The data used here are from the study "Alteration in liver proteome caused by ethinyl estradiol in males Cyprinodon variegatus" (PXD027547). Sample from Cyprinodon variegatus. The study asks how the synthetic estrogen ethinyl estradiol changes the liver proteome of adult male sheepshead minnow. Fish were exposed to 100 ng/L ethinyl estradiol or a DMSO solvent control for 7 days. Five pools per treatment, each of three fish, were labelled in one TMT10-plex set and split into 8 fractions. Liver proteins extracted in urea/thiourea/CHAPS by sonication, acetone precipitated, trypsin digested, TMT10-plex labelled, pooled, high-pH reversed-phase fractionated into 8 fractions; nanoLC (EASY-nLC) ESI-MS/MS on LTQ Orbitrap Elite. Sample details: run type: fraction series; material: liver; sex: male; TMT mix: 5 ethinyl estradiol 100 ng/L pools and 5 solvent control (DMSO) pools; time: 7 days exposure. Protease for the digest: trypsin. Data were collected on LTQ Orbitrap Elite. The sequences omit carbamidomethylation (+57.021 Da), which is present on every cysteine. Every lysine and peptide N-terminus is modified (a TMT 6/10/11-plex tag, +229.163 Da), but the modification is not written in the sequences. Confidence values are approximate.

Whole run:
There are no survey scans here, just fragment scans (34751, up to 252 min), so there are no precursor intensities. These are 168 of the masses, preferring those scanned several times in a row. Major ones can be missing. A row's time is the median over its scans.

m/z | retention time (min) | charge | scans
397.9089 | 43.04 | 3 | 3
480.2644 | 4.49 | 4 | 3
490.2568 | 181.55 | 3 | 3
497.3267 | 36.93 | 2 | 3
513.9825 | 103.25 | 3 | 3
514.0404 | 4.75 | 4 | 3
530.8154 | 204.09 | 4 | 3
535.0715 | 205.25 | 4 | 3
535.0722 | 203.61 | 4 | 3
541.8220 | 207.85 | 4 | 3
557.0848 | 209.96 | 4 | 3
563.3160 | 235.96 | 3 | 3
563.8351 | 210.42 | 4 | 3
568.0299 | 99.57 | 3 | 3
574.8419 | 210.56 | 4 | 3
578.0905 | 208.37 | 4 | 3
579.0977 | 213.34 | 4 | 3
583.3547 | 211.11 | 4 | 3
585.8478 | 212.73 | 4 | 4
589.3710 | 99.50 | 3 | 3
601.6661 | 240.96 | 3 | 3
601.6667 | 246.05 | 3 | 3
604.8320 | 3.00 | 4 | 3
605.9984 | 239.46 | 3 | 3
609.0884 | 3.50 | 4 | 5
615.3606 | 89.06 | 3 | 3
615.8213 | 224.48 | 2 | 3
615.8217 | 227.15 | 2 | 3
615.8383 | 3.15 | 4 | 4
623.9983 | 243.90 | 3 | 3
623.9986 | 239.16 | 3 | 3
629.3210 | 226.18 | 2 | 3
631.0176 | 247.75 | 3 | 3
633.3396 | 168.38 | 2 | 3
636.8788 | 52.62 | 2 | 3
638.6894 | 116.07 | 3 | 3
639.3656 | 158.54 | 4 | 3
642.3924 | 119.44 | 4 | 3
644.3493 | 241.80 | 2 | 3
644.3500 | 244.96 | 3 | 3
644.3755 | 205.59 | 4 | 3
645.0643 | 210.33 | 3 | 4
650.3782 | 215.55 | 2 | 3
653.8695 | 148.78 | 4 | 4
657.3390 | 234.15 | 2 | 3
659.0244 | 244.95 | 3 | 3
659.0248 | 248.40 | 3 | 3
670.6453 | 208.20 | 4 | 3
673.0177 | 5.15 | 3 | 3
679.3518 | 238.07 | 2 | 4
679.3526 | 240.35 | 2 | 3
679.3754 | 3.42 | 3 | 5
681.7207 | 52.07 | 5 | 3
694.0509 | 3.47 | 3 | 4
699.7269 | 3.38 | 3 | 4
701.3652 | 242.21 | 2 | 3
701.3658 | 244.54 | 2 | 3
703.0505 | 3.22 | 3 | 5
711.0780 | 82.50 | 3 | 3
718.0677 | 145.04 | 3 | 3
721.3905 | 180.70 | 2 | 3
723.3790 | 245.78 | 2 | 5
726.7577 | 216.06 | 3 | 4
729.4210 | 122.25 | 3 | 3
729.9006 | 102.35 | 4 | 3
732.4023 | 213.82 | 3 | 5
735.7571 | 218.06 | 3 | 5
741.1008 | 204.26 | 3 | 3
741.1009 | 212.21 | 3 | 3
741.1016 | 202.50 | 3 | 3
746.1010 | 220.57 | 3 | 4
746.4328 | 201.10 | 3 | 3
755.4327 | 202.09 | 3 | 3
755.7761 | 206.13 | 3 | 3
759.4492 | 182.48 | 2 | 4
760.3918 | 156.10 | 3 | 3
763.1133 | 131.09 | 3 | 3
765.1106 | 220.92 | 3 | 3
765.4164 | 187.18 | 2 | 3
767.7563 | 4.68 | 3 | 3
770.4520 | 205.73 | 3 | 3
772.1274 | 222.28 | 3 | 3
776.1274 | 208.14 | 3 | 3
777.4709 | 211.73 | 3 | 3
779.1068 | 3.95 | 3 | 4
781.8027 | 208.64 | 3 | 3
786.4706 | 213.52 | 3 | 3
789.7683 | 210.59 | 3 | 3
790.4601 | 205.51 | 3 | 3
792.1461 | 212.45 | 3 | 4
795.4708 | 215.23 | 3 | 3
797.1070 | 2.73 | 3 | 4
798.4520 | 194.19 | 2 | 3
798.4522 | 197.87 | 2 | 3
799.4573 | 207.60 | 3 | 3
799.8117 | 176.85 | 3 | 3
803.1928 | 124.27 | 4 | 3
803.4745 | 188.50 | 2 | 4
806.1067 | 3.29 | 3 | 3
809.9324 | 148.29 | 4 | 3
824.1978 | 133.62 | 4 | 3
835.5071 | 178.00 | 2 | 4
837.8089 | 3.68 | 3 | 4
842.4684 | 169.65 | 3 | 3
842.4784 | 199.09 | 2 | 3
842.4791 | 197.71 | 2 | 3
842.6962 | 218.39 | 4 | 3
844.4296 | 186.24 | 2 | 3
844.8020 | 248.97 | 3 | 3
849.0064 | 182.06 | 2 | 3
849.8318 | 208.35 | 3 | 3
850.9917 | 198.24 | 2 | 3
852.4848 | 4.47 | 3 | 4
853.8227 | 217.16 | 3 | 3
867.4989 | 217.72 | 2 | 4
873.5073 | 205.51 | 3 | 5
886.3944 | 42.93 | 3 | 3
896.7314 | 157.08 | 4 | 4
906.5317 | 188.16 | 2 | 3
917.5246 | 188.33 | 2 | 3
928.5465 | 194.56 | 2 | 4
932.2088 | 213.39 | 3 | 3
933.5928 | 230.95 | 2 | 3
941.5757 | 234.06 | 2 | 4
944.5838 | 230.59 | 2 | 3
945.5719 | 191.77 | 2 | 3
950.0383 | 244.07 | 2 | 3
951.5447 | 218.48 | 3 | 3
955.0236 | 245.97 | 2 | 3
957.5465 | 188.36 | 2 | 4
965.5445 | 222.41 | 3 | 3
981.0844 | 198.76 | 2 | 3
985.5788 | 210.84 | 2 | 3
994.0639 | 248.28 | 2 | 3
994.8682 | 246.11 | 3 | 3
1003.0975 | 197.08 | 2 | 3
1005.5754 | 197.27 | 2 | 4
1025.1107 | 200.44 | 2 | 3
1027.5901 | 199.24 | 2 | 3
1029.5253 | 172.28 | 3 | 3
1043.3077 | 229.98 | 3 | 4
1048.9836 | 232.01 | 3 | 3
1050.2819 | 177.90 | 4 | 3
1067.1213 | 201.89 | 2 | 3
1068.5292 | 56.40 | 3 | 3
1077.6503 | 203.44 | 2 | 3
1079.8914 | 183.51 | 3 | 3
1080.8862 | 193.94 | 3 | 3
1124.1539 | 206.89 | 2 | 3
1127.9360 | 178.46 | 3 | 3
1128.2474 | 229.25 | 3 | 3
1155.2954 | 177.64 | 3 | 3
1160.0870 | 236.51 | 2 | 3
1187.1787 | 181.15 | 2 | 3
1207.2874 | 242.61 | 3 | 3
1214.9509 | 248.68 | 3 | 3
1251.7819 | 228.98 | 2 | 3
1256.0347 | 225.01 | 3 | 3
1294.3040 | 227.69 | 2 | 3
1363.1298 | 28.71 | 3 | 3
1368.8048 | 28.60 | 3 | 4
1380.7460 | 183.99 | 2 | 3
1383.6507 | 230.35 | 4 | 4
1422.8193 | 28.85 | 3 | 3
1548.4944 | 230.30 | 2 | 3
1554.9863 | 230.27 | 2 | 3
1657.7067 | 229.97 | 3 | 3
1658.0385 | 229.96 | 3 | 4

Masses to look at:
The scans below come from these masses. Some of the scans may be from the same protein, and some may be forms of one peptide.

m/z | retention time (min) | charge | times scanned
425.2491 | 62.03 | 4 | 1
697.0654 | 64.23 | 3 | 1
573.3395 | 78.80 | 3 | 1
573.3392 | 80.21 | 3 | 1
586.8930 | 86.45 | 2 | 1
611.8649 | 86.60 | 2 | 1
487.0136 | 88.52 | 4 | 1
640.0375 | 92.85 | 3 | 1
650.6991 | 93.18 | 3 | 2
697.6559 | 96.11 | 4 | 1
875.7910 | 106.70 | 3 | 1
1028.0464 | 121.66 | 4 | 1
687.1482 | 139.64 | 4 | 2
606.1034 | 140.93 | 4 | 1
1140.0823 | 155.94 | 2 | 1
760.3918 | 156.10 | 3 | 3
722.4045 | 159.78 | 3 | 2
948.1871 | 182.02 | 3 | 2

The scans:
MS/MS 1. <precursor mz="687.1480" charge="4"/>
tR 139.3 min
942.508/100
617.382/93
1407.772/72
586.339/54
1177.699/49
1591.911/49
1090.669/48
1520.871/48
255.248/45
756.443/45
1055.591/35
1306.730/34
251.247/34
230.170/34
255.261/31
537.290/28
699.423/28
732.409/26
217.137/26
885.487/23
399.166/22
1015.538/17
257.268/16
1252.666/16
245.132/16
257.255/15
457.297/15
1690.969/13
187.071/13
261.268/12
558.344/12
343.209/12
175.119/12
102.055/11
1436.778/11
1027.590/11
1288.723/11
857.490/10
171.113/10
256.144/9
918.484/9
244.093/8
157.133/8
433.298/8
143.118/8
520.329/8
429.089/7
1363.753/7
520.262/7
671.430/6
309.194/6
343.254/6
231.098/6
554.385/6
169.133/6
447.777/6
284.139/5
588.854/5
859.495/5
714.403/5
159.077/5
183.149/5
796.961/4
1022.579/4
Peaks accounted for:
mz,ion
175.119,y1 +R
537.290,y4 +PHQ
447.777,y5(2+) +K
1090.669,y7 +PV
1177.699,y8 +S
1306.730,y9 +E
1520.871,y11 +LT
1591.911,y12 +A
1690.969,y13 +V
343.254,b1 +L
457.297,b2 +N
586.339,b3 +E
699.423,b4 +L
756.443,b5 +G
885.487,b6 +E
942.508,b7 +G
1055.591,b8 +L
520.262,y4-17
1288.723,y9-18
558.344,a3
671.430,a4
857.490,a6
143.118,internal LG-28
159.077,internal GE-28
171.113,internal LG
187.071,internal GE
231.098,internal TE
244.093,internal NE
554.385,internal PVK
102.055,Imm-E
230.170,intact tag
Leading candidate: LNELGEGLVALTESPVKPHQR (99%)
From: Hexose-6-phosphate dehydrogenase (glucose 1-dehydrogenase) (A0A3Q2CHZ9)

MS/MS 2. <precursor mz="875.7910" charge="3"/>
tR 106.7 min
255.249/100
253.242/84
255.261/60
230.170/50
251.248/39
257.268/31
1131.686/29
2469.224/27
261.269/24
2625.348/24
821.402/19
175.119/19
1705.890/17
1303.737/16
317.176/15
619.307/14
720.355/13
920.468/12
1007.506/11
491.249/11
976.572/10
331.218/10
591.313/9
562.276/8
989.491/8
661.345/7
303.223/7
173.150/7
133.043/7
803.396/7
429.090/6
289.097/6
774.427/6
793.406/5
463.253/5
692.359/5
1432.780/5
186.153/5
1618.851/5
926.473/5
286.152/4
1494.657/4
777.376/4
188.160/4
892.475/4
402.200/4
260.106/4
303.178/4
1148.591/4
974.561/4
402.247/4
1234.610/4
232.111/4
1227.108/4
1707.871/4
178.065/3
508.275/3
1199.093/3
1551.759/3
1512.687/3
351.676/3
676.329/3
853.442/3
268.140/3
Peaks accounted for:
mz,ion
175.119,y1 +R
303.178,y2 +Q
402.247,y3 +V
562.276,y4 +C
661.345,y5 +V
774.427,y6 +L
1131.686,y7 +K
1303.737,y9 +GD
1432.780,y10 +E
1618.851,y11 +W
1705.890,y12 +S
853.442,y12(2+)
331.218,b1 +T
491.249,b2 +C
619.307,b3 +Q
720.355,b4 +T
821.402,b5 +T
920.468,b6 +V
1007.506,b7 +S
926.473,b12(2+)
286.152,y2-17
803.396,b5-18
989.491,b7-18
303.223,a1
463.253,a2
591.313,a3
692.359,a4
793.406,a5
892.475,a6
2625.348,parent
133.043,Imm-C(cam)
230.170,intact tag
Leading candidate: TCQTTVSWEGDKLVCVQR (99%)
From: Cellular retinoic acid-binding protein 1 (A0A3Q2C6M3)

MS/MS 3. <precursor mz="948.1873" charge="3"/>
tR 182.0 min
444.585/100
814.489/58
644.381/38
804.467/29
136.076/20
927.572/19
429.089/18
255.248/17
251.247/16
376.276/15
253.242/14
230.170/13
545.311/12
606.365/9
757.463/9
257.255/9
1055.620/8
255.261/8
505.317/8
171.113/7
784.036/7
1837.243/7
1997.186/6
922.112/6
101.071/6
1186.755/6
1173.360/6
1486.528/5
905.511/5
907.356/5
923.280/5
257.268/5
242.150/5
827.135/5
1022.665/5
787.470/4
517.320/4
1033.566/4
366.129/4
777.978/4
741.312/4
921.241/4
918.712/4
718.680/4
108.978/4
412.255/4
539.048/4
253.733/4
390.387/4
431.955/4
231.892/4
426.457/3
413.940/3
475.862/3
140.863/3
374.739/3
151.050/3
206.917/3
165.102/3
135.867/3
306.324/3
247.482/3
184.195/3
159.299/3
Peaks accounted for:
mz,ion
376.276,y1 +K
505.317,y2 +E
606.365,y3 +T
804.467,y5 +PT
905.511,y6 +T
1033.566,y7 +Q
545.311,b3 +DIS
644.381,b4 +V
757.463,b5 +L
814.489,b6 +G
927.572,b7 +L
1055.620,b8 +Q
517.320,a3
366.129,internal SDY
412.255,internal LGLQ
101.071,Imm-Q
136.076,Imm-Y
230.170,intact tag
Leading candidate: DISVLGLQISDYYIQTPTTEK (99%)
From: Hexose-6-phosphate dehydrogenase (glucose 1-dehydrogenase) (A0A3Q2CHZ9)

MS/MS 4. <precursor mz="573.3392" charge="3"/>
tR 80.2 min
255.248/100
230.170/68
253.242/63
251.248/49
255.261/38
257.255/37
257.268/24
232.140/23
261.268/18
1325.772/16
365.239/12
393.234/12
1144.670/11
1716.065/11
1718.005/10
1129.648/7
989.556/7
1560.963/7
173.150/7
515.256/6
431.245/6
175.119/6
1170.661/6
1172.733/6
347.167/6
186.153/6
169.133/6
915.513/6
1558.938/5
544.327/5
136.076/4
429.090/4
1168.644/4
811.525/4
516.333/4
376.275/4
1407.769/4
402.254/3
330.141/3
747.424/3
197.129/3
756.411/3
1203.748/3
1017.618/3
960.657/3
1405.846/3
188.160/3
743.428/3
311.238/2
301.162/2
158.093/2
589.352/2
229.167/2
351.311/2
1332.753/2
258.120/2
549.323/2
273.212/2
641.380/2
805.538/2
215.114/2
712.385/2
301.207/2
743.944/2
Peaks accounted for:
mz,ion
175.119,y1 +R
232.140,y2 +G
347.167,y3 +N(+0.98)
515.256,y5 +PA
1129.648,y9
1325.772,y11 +PV
393.234,b1 +Y
589.352,b3 +PV
747.424,b5 +TG
1203.748,b7 +VK
158.093,y1-17
215.114,y2-17
330.141,y3-17
365.239,a1
1718.005,parent
136.076,Imm-Y
230.170,intact tag
Leading candidate: YPVTGVKPAN(+0.98)GR (99%)
From: Hexose-6-phosphate dehydrogenase (glucose 1-dehydrogenase) (A0A3Q2CHZ9)

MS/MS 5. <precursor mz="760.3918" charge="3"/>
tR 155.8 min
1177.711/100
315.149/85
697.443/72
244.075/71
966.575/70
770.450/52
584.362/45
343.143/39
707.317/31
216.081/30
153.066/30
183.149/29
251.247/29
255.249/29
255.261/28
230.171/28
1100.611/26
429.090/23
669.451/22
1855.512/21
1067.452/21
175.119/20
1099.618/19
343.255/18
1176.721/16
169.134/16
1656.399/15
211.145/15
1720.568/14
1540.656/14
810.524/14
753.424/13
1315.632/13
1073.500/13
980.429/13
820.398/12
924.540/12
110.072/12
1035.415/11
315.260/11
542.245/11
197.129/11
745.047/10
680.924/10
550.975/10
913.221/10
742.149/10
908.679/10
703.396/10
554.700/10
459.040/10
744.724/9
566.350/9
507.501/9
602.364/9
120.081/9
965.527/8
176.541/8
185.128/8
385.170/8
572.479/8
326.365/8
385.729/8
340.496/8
Peaks accounted for:
mz,ion
175.119,y1 +R
707.317,y6
820.398,y7 +L
980.429,y8 +C
1067.452,y9 +S
343.255,b1 +I
584.362,b4 +GPS
697.443,b5 +I
810.524,b6 +L
1099.618,b9 +SSD
566.350,b4-18
966.575,b8-18
315.260,a1
669.451,a5
230.171,intact tag
Leading candidate: IGPSILSSDLSCLGSECVR (99%)
From: Ribulose-phosphate 3-epimerase (A0A3Q2DRM6)

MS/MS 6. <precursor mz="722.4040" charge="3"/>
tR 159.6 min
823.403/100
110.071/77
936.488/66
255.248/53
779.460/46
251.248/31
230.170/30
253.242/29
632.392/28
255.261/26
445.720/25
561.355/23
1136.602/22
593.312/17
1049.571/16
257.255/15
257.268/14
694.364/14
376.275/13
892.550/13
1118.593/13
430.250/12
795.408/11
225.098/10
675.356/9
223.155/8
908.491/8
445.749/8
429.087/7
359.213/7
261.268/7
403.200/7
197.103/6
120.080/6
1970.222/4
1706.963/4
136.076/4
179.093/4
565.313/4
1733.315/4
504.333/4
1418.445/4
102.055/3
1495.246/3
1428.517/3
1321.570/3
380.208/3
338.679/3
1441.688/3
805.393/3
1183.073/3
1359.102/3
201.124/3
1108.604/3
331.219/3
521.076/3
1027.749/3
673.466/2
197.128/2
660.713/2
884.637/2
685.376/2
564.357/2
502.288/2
Peaks accounted for:
mz,ion
376.275,y1 +K
504.333,y2 +Q
561.355,y3 +G
632.392,y4 +A
779.460,y5 +F
892.550,y6 +I
359.213,b1 +E
430.250,b2 +A
593.312,b3 +Y
694.364,b4 +T
823.403,b5 +E
936.488,b6 +L
1049.571,b7 +I
1136.602,b8 +S
805.393,b5-18
1118.593,b8-18
331.219,a1
565.313,a3
795.408,a5
908.491,a6
1108.604,a8
197.103,internal SH-28
201.124,internal IS
225.098,internal SH
102.055,Imm-E
110.071,Imm-H
120.080,Imm-F
136.076,Imm-Y
230.170,intact tag
Leading candidate: EAYTELISHIFAGQK (99%)
From: Hexose-6-phosphate dehydrogenase (glucose 1-dehydrogenase) (A0A3Q2CHZ9)

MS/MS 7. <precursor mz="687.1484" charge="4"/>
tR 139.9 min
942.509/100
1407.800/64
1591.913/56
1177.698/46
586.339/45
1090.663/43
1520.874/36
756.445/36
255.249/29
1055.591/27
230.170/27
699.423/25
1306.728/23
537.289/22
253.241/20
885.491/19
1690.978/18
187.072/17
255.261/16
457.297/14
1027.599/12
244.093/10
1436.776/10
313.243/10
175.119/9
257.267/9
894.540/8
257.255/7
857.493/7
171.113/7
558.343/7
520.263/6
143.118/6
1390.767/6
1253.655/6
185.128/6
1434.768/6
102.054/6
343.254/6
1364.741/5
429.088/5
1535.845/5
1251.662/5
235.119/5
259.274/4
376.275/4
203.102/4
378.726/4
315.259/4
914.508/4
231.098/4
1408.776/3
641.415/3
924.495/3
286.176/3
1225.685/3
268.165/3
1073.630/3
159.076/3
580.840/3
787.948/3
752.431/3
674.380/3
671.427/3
The same precursor as scan 1. Recurring here: that scan's b8, y1, y4, y7, y8, y11, y12 and y13.
Peaks accounted for:
mz,ion
175.119,y1 +R
537.289,y4 +PHQ
894.540,y5 +K
1090.663,y7 +PV
1177.698,y8 +S
1407.800,y10 +TE
1520.874,y11 +L
1591.913,y12 +A
1690.978,y13 +V
343.254,b1 +L
457.297,b2 +N
586.339,b3 +E
699.423,b4 +L
756.445,b5 +G
885.491,b6 +E
942.509,b7 +G
1055.591,b8 +L
520.263,y4-17
580.840,y8-17(2+)
1390.767,y10-17
752.431,y11-17(2+)
787.948,y12-17(2+)
924.495,b7-18
315.259,a1
558.343,a3
671.427,a4
857.493,a6
914.508,a7
1027.599,a8
143.118,internal LG-28
159.076,internal GE-28
171.113,internal LG
185.128,internal AL
187.072,internal GE
203.102,internal TE-28
231.098,internal TE
235.119,internal PH
244.093,internal NE
268.165,internal ALT-18
286.176,internal ALT
641.415,internal SPVK
102.054,Imm-E
230.170,intact tag
Leading candidate: LNELGEGLVALTESPVKPHQR (99%)
From: Hexose-6-phosphate dehydrogenase (glucose 1-dehydrogenase) (A0A3Q2CHZ9)

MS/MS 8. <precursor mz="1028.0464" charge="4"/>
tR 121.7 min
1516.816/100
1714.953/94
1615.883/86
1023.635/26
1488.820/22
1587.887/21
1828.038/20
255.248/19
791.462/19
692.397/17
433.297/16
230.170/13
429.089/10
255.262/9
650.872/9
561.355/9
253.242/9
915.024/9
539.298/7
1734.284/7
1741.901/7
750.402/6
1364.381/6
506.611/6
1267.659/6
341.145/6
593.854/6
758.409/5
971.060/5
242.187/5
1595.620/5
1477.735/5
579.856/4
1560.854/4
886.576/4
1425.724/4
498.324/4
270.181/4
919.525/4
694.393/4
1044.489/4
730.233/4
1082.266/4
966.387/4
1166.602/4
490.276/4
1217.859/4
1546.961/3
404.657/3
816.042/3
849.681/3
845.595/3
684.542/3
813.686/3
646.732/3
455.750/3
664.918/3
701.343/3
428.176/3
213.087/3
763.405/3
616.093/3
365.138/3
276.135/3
Peaks accounted for:
mz,ion
433.297,y2 +GK
561.355,y3 +Q
692.397,y4 +M
791.462,y5 +V
919.525,y6 +Q
1267.659,y9 +SNF
1425.724,y11 +SA
886.576,b4
1023.635,b5 +H
593.854,b6(2+) +Y
650.872,b7(2+) +N
694.393,b8(2+) +S
1516.816,b9 +E
1615.883,b10 +V
539.298,b10(3+)
1714.953,b11 +V
1828.038,b12 +I
971.060,b13(2+) +I
750.402,b9-17(2+)
1488.820,a9
1587.887,a10
213.087,internal PD
276.135,internal FQ
341.145,internal PDQ
428.176,internal SPDQ
230.170,intact tag
Leading candidate: GKEIHYNSEVVIISPDQTGGTSASNFQVMQGK (99%)
From: Hexose-6-phosphate dehydrogenase (glucose 1-dehydrogenase) (A0A3Q2CHZ9)

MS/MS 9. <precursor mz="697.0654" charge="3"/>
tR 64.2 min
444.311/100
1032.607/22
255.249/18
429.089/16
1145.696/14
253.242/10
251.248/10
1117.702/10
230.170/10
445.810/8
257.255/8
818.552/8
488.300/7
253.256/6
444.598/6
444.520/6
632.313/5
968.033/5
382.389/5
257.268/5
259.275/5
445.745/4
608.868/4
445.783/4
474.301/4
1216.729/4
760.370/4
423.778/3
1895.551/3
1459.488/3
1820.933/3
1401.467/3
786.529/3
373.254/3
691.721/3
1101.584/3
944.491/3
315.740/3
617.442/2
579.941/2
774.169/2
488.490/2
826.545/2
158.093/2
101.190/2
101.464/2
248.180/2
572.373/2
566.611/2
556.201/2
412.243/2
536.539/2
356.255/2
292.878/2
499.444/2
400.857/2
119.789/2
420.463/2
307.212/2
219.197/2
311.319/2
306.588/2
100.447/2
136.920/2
Peaks accounted for:
mz,ion
632.313,y6
760.370,y7 +Q
944.491,y9 +AI
373.254,b3(2+) +KAS
423.778,b4(2+) +T
488.300,b5(2+) +E
1032.607,b6 +G
1145.696,b7 +I
1216.729,b8 +A
608.868,b8(2+)
158.093,y1-17
1117.702,a7
230.170,intact tag
Leading candidate: KASTEGIAIQGQQGSR (99%)
From: Nucleoporin 205 (A0A3Q2CDR8)

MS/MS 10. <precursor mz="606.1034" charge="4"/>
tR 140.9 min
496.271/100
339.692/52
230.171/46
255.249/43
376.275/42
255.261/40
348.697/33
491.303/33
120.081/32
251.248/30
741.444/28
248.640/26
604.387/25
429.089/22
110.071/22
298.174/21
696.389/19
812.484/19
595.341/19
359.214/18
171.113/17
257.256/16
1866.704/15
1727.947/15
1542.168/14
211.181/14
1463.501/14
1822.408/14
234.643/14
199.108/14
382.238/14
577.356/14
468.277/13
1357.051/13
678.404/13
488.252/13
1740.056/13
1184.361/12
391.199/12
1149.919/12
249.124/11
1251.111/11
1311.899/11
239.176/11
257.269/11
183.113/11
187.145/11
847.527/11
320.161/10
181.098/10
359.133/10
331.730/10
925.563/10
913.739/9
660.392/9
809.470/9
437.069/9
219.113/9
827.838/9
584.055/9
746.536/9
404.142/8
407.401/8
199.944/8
Peaks accounted for:
mz,ion
376.275,y1 +K
491.303,y2 +D
604.387,y3 +I
741.444,y4 +H
812.484,y5 +A
925.563,y6 +L
359.214,b1 +E
496.271,b2 +H
248.640,b2(2+)
595.341,b3 +V
298.174,b3(2+)
696.389,b4 +T
348.697,b4(2+)
809.470,b5 +L
339.692,b4-18(2+)
468.277,a2
171.113,internal AV
181.098,internal TP-18
199.108,internal TP
219.113,internal FA
249.124,internal TF
320.161,internal TFA
391.199,internal TFAA
488.252,internal PTFAA
110.071,Imm-H
120.081,Imm-F
230.171,intact tag
Leading candidate: EHVTLTPTFAAVLAHIDK (99%)
From: Hexose-6-phosphate dehydrogenase (glucose 1-dehydrogenase) (A0A3Q2CHZ9)

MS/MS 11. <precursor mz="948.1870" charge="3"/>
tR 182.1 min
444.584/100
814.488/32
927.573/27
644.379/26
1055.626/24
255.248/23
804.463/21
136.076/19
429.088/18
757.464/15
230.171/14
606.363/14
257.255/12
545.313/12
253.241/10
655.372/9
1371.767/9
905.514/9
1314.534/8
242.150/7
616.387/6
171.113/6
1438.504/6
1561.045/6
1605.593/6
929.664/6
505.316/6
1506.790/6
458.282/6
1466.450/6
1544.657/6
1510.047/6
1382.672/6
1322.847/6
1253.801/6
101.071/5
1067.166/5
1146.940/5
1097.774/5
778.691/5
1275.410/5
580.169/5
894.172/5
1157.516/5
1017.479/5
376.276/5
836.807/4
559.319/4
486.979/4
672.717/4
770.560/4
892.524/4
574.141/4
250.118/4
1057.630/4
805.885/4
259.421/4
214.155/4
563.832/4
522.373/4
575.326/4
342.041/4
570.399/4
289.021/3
The same precursor as scan 3 and at about the same time. The peaks in common include scan 3's b6, b7, b8, y1, y2, y3, y5 and y6.
Peaks accounted for:
mz,ion
376.276,y1 +K
505.316,y2 +E
606.363,y3 +T
804.463,y5 +PT
905.514,y6 +T
655.372,y9(2+) +YIQ
458.282,b2 +DI
545.313,b3 +S
644.379,b4 +V
757.464,b5 +L
814.488,b6 +G
927.573,b7 +L
1055.626,b8 +Q
616.387,a4
101.071,Imm-Q
136.076,Imm-Y
230.171,intact tag
Leading candidate: DISVLGLQISDYYIQTPTTEK (99%)
From: Hexose-6-phosphate dehydrogenase (glucose 1-dehydrogenase) (A0A3Q2CHZ9)

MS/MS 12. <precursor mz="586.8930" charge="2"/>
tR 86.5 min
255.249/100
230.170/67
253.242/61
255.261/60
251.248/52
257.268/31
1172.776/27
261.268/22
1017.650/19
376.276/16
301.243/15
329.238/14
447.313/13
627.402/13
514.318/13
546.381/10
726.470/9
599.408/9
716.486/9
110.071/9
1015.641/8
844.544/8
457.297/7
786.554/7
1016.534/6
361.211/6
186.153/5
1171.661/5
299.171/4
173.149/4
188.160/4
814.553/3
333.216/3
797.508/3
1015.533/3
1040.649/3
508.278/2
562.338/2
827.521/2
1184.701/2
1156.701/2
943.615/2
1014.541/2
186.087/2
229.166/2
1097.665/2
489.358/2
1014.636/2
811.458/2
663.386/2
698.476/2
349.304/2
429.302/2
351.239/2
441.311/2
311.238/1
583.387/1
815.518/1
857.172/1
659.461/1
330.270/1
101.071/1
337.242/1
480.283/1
Peaks accounted for:
mz,ion
376.276,y1 +K
447.313,y2 +A
546.381,y3 +V
659.461,y4 +I
716.486,y5 +G
844.544,y6 +Q
329.238,b1 +V
457.297,b2 +Q
514.318,b3 +G
627.402,b4 +I
726.470,b5 +V
797.508,b6 +A
827.521,y6-17
301.243,a1
429.302,a2
599.408,a4
698.476,a5
1172.776,parent
101.071,Imm-Q
230.170,intact tag
Leading candidate: VQGIVAK (99%)
From: Cellular retinoic acid-binding protein 1 (A0A3Q2C6M3)
Likely co-fragmented peptide: KNIPEGSHQYELLK (4+, m/z 586.60): y2 489.358, b3 814.553, b5 1040.649, b6 1097.665, b7 1184.701

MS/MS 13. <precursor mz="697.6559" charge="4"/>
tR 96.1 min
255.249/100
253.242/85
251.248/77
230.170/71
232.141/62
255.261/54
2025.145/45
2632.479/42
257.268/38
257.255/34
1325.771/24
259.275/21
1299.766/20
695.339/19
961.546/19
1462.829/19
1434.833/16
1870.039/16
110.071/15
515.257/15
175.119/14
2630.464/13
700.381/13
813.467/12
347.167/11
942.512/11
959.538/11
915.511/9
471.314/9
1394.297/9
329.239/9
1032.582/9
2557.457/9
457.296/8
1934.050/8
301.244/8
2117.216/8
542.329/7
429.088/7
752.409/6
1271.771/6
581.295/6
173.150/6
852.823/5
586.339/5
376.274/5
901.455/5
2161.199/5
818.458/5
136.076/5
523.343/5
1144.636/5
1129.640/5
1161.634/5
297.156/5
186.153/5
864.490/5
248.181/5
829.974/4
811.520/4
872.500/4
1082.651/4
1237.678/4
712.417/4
Against scan 4, the neutral mass is about 1069.60 Da heavier. Recurring here: that scan's y1, y2, y3, y5 and y11. Shifted by that mass: that scan's b1 to 1462.829 (b8 here).
Peaks accounted for:
mz,ion
175.119,y1 +R
232.141,y2 +G
347.167,y3 +N(+0.98)
515.257,y5 +PA
1325.771,y11
329.239,b1 +V
457.296,b2 +Q
586.339,b3 +E
700.381,b4 +N
813.467,b5 +L
942.512,b6 +E
1299.766,b7 +K
1462.829,b8 +Y
829.974,b10(2+) +PV
852.823,b17(3+)
301.244,a1
1271.771,a7
1434.833,a8
1394.297,parent(2+)
811.520,internal PVTGVK
136.076,Imm-Y
230.170,intact tag
Leading candidate: VQENLEKYPVTGVKPAN(+0.98)GR (99%)
From: Hexose-6-phosphate dehydrogenase (glucose 1-dehydrogenase) (A0A3Q2CHZ9)

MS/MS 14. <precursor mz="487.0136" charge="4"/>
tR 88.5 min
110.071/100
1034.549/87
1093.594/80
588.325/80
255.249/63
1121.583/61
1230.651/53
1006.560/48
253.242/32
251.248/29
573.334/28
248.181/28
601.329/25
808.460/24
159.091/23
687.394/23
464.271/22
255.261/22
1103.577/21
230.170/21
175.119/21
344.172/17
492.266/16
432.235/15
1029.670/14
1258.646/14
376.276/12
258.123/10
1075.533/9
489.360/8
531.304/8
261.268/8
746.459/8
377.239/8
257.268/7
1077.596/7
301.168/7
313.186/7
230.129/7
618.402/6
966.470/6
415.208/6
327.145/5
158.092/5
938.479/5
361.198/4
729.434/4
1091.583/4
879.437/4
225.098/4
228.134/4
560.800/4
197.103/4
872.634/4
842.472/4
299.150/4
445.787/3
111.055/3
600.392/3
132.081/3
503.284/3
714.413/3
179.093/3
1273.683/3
Peaks accounted for: none
Leading candidate: unidentified

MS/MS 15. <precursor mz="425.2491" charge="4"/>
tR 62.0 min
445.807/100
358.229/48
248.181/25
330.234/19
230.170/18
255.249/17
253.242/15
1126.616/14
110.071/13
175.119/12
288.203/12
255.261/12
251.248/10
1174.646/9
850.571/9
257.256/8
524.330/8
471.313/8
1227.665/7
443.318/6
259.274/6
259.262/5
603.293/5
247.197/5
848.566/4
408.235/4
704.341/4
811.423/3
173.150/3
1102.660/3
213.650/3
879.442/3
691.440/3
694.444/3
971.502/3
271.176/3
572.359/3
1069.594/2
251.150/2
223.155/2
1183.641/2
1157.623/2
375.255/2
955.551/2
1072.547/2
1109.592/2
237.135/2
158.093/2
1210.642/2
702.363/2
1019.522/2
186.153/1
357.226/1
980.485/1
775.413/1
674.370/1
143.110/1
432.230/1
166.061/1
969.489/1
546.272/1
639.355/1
Peaks accounted for: none
Leading candidate: unidentified

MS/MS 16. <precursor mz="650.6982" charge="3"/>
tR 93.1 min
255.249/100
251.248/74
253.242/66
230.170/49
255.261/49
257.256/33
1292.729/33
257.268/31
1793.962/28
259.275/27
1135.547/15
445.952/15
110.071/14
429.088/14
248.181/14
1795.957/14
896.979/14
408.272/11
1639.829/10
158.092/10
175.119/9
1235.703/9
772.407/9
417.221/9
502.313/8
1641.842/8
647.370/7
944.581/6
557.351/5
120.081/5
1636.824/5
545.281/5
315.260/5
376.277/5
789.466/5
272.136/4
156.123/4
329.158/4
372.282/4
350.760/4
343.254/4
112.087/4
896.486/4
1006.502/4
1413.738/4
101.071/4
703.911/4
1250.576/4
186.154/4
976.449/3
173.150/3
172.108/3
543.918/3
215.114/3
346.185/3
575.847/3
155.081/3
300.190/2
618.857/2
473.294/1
Peaks accounted for:
mz,ion
175.119,y1 +R
346.185,y4 +GGG
417.221,y5 +A
545.281,y6 +Q
772.407,y9 +GGL
1006.502,y11 +SF
1135.547,y12 +E
1250.576,y13 +D
343.254,b1 +L
350.760,b2(2+) +K
408.272,b3(2+) +D
944.581,b4 +E
1235.703,b7 +SFG
1292.729,b8 +G
158.092,y1-17
215.114,y2-17
272.136,y3-17
329.158,y4-17
315.260,a1
101.071,Imm-Q
112.087,Imm-R-17
120.081,Imm-F
230.170,intact tag
Leading candidate: LKDESFGGLQAGGGR (99%)
From: Nucleoporin 205 (A0A3Q2CDR8)

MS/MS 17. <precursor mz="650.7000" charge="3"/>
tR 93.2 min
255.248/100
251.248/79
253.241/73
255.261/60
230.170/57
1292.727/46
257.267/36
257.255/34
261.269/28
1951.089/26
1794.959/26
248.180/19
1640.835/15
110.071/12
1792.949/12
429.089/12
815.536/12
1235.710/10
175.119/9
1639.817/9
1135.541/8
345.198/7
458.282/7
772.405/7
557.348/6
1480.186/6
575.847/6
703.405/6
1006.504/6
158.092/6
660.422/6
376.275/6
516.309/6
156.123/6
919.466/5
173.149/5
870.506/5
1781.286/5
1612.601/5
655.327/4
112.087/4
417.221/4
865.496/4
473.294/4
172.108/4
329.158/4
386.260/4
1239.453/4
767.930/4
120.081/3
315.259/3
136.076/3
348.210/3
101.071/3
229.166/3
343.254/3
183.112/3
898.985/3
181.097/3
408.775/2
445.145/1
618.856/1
Same precursor as scan 16 and at about the same time. Shared peaks include scan 16's b1, b7, b8, y1, y5, y9, y11 and y12.
Peaks accounted for:
mz,ion
175.119,y1 +R
417.221,y5
772.405,y9
919.466,y10 +F
1006.504,y11 +S
1135.541,y12 +E
343.254,b1 +L
815.536,b3 +KD
516.309,b5(2+) +ES
1235.710,b7 +FG
1292.727,b8 +G
703.405,b9(2+) +L
158.092,y1-17
329.158,y4-17
315.259,a1
101.071,Imm-Q
112.087,Imm-R-17
120.081,Imm-F
230.170,intact tag
Leading candidate: LKDESFGGLQAGGGR (99%)
From: Nucleoporin 205 (A0A3Q2CDR8)

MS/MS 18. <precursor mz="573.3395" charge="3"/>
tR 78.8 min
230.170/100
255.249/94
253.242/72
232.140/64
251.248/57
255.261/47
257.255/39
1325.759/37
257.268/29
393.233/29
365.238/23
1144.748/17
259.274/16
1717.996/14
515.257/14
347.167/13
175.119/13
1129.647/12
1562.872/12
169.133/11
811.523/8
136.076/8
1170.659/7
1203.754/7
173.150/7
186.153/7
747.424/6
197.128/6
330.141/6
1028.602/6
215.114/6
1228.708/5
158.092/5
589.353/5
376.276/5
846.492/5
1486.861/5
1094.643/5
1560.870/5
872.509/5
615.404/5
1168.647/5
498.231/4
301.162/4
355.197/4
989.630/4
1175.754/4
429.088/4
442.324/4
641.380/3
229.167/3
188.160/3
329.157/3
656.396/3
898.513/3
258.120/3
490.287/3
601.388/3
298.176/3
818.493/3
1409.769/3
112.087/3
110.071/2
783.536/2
The same precursor as scan 4. The peaks in common include that scan's b5, b7, y1, y2, y3, y5, y9 and y11.
Peaks accounted for:
mz,ion
175.119,y1 +R
232.140,y2 +G
347.167,y3 +N(+0.98)
515.257,y5 +PA
872.509,y6 +K
1028.602,y8 +GV
1129.647,y9 +T
1228.708,y10 +V
1325.759,y11 +P
393.233,b1 +Y
490.287,b2 +P
589.353,b3 +V
747.424,b5 +TG
846.492,b6 +V
1203.754,b7 +K
1486.861,b10 +PAN(+0.98)
158.092,y1-17
215.114,y2-17
329.157,y3-18
330.141,y3-17
498.231,y5-17
365.238,a1
818.493,a6
1175.754,a7
1717.996,parent
298.176,internal PVT
355.197,internal PVTG
615.404,internal TGVK
641.380,internal KPAN(+0.98)
811.523,internal PVTGVK
112.087,Imm-R-17
136.076,Imm-Y
230.170,intact tag
Leading candidate: YPVTGVKPAN(+0.98)GR (99%)
From: Hexose-6-phosphate dehydrogenase (glucose 1-dehydrogenase) (A0A3Q2CHZ9)

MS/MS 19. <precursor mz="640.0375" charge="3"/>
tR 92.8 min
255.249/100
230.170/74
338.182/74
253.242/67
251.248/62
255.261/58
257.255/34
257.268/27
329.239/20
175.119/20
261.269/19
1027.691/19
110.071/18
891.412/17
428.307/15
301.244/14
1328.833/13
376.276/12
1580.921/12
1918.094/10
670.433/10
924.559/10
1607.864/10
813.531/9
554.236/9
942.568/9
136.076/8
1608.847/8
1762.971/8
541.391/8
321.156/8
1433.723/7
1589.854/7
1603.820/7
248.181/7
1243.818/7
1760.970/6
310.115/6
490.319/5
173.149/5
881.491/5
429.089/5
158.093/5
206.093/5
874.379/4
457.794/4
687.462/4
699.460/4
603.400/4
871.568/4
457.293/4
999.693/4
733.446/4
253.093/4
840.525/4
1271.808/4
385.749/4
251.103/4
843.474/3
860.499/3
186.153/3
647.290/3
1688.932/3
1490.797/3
Peaks accounted for:
mz,ion
175.119,y1 +R
338.182,y2 +Y
647.290,y5 +GHD
891.412,y7 +PF
1490.797,y10 +LEK
1589.854,y11 +V
329.239,b1 +V
428.307,b2 +V
541.391,b3 +L
670.433,b4 +E
1027.691,b5 +K
1271.808,b7 +PF
1328.833,b8 +G
733.446,b9(2+) +H
1580.921,b10 +D
158.093,y1-17
321.156,y2-17
874.379,y7-17
301.244,a1
999.693,a5
1243.818,a7
1918.094,parent
310.115,internal GHD
554.236,internal PFGHD
699.460,internal VLEK
110.071,Imm-H
136.076,Imm-Y
230.170,intact tag
Leading candidate: VVLEKPFGHDYR (99%)
From: Hexose-6-phosphate dehydrogenase (glucose 1-dehydrogenase) (A0A3Q2CHZ9)

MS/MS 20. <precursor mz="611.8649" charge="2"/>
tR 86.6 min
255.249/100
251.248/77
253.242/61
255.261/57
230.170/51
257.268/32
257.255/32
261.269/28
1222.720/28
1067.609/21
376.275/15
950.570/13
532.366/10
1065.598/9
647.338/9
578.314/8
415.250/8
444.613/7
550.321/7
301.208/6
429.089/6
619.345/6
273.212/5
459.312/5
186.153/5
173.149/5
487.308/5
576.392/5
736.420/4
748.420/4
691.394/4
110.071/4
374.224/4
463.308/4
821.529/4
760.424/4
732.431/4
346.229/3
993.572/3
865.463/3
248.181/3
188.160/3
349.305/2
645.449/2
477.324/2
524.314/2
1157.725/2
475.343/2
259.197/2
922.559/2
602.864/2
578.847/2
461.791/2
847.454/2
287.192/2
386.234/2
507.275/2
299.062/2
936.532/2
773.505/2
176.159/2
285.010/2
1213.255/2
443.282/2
Peaks accounted for:
mz,ion
376.275,y1 +K
463.308,y2 +S
576.392,y3 +L
736.420,y4 +C
936.532,y6 +SL
287.192,b1 +G
374.224,b2 +S
487.308,b3 +L
647.338,b4 +C
760.424,b5 +L
847.454,b6 +S
259.197,a1
346.229,a2
459.312,a3
619.345,a4
732.431,a5
602.864,parent-18(2+)
1222.720,parent
230.170,intact tag
Leading candidate: GSLCLSK (90%)
From: Ceramide transfer protein (A0A3Q2FRW5)

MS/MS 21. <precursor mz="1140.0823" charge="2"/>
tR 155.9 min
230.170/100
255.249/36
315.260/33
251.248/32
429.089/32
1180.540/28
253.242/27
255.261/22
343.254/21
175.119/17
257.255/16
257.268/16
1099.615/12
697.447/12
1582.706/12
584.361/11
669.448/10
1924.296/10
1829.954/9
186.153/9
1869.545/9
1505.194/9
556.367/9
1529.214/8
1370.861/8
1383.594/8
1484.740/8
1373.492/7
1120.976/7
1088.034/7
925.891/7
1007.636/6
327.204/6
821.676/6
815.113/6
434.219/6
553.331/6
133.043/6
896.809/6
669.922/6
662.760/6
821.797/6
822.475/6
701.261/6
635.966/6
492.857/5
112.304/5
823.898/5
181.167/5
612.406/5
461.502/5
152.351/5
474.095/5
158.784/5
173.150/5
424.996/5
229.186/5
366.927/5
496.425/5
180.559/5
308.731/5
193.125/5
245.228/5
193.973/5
Same neutral mass as scan 5, at another charge and at about the same time. The peaks in common include that scan's b1, b4, b5, b9 and y1.
Peaks accounted for:
mz,ion
175.119,y1 +R
434.219,y3 +CV
1180.540,y10
1582.706,y14
343.254,b1 +I
584.361,b4 +GPS
697.447,b5 +I
1099.615,b9
315.260,a1
556.367,a4
669.448,a5
133.043,Imm-C(cam)
230.170,intact tag
Leading candidate: IGPSILSSDLSCLGSECVR (90%)
From: Ribulose-phosphate 3-epimerase (A0A3Q2DRM6)

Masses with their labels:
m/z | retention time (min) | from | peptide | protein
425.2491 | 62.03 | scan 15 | no label | -
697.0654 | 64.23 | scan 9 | KASTEGIAIQGQQGSR | Nucleoporin 205 (A0A3Q2CDR8)
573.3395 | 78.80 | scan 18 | YPVTGVKPAN(+0.98)GR | Hexose-6-phosphate dehydrogenase (glucose 1-dehydrogenase) (A0A3Q2CHZ9)
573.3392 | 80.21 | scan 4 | YPVTGVKPAN(+0.98)GR | Hexose-6-phosphate dehydrogenase (glucose 1-dehydrogenase) (A0A3Q2CHZ9)
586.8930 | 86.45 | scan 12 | VQGIVAK | Cellular retinoic acid-binding protein 1 (A0A3Q2C6M3)
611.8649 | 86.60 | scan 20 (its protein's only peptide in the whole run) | GSLCLSK | Ceramide transfer protein (A0A3Q2FRW5) (rests on one peptide)
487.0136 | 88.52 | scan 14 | no label | -
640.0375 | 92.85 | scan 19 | VVLEKPFGHDYR | Hexose-6-phosphate dehydrogenase (glucose 1-dehydrogenase) (A0A3Q2CHZ9)
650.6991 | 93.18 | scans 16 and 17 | LKDESFGGLQAGGGR | Nucleoporin 205 (A0A3Q2CDR8)
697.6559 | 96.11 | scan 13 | VQENLEKYPVTGVKPAN(+0.98)GR | Hexose-6-phosphate dehydrogenase (glucose 1-dehydrogenase) (A0A3Q2CHZ9)
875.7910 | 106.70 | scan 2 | TCQTTVSWEGDKLVCVQR | Cellular retinoic acid-binding protein 1 (A0A3Q2C6M3)
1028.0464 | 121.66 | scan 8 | GKEIHYNSEVVIISPDQTGGTSASNFQVMQGK | Hexose-6-phosphate dehydrogenase (glucose 1-dehydrogenase) (A0A3Q2CHZ9)
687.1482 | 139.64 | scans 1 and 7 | LNELGEGLVALTESPVKPHQR | Hexose-6-phosphate dehydrogenase (glucose 1-dehydrogenase) (A0A3Q2CHZ9)
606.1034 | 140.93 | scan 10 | EHVTLTPTFAAVLAHIDK | Hexose-6-phosphate dehydrogenase (glucose 1-dehydrogenase) (A0A3Q2CHZ9)
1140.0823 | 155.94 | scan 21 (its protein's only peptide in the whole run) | IGPSILSSDLSCLGSECVR | Ribulose-phosphate 3-epimerase (A0A3Q2DRM6) (rests on one peptide)
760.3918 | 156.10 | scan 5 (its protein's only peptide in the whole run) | IGPSILSSDLSCLGSECVR | Ribulose-phosphate 3-epimerase (A0A3Q2DRM6) (rests on one peptide)
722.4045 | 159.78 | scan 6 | EAYTELISHIFAGQK | Hexose-6-phosphate dehydrogenase (glucose 1-dehydrogenase) (A0A3Q2CHZ9)
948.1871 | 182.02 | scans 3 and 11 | DISVLGLQISDYYIQTPTTEK | Hexose-6-phosphate dehydrogenase (glucose 1-dehydrogenase) (A0A3Q2CHZ9)

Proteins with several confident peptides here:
- Scans 1, 3, 4, 6, 7, 8, 10, 11, 13, 18 and 19: 8 peptides of Hexose-6-phosphate dehydrogenase (glucose 1-dehydrogenase) (A0A3Q2CHZ9). These scans cover residues 175-186, 334-351, 435-470, 517-548, 707-727 and 760-778 of its 790 residues.
- Scans 2 and 12: 2 peptides of Cellular retinoic acid-binding protein 1 (A0A3Q2C6M3). These scans cover residues 85-102 and 125-131 of its 138 residues.
- Scans 9, 16 and 17: 2 peptides of Nucleoporin 205 (A0A3Q2CDR8). These scans cover residues 67-82 and 1910-1924 of its 1988 residues.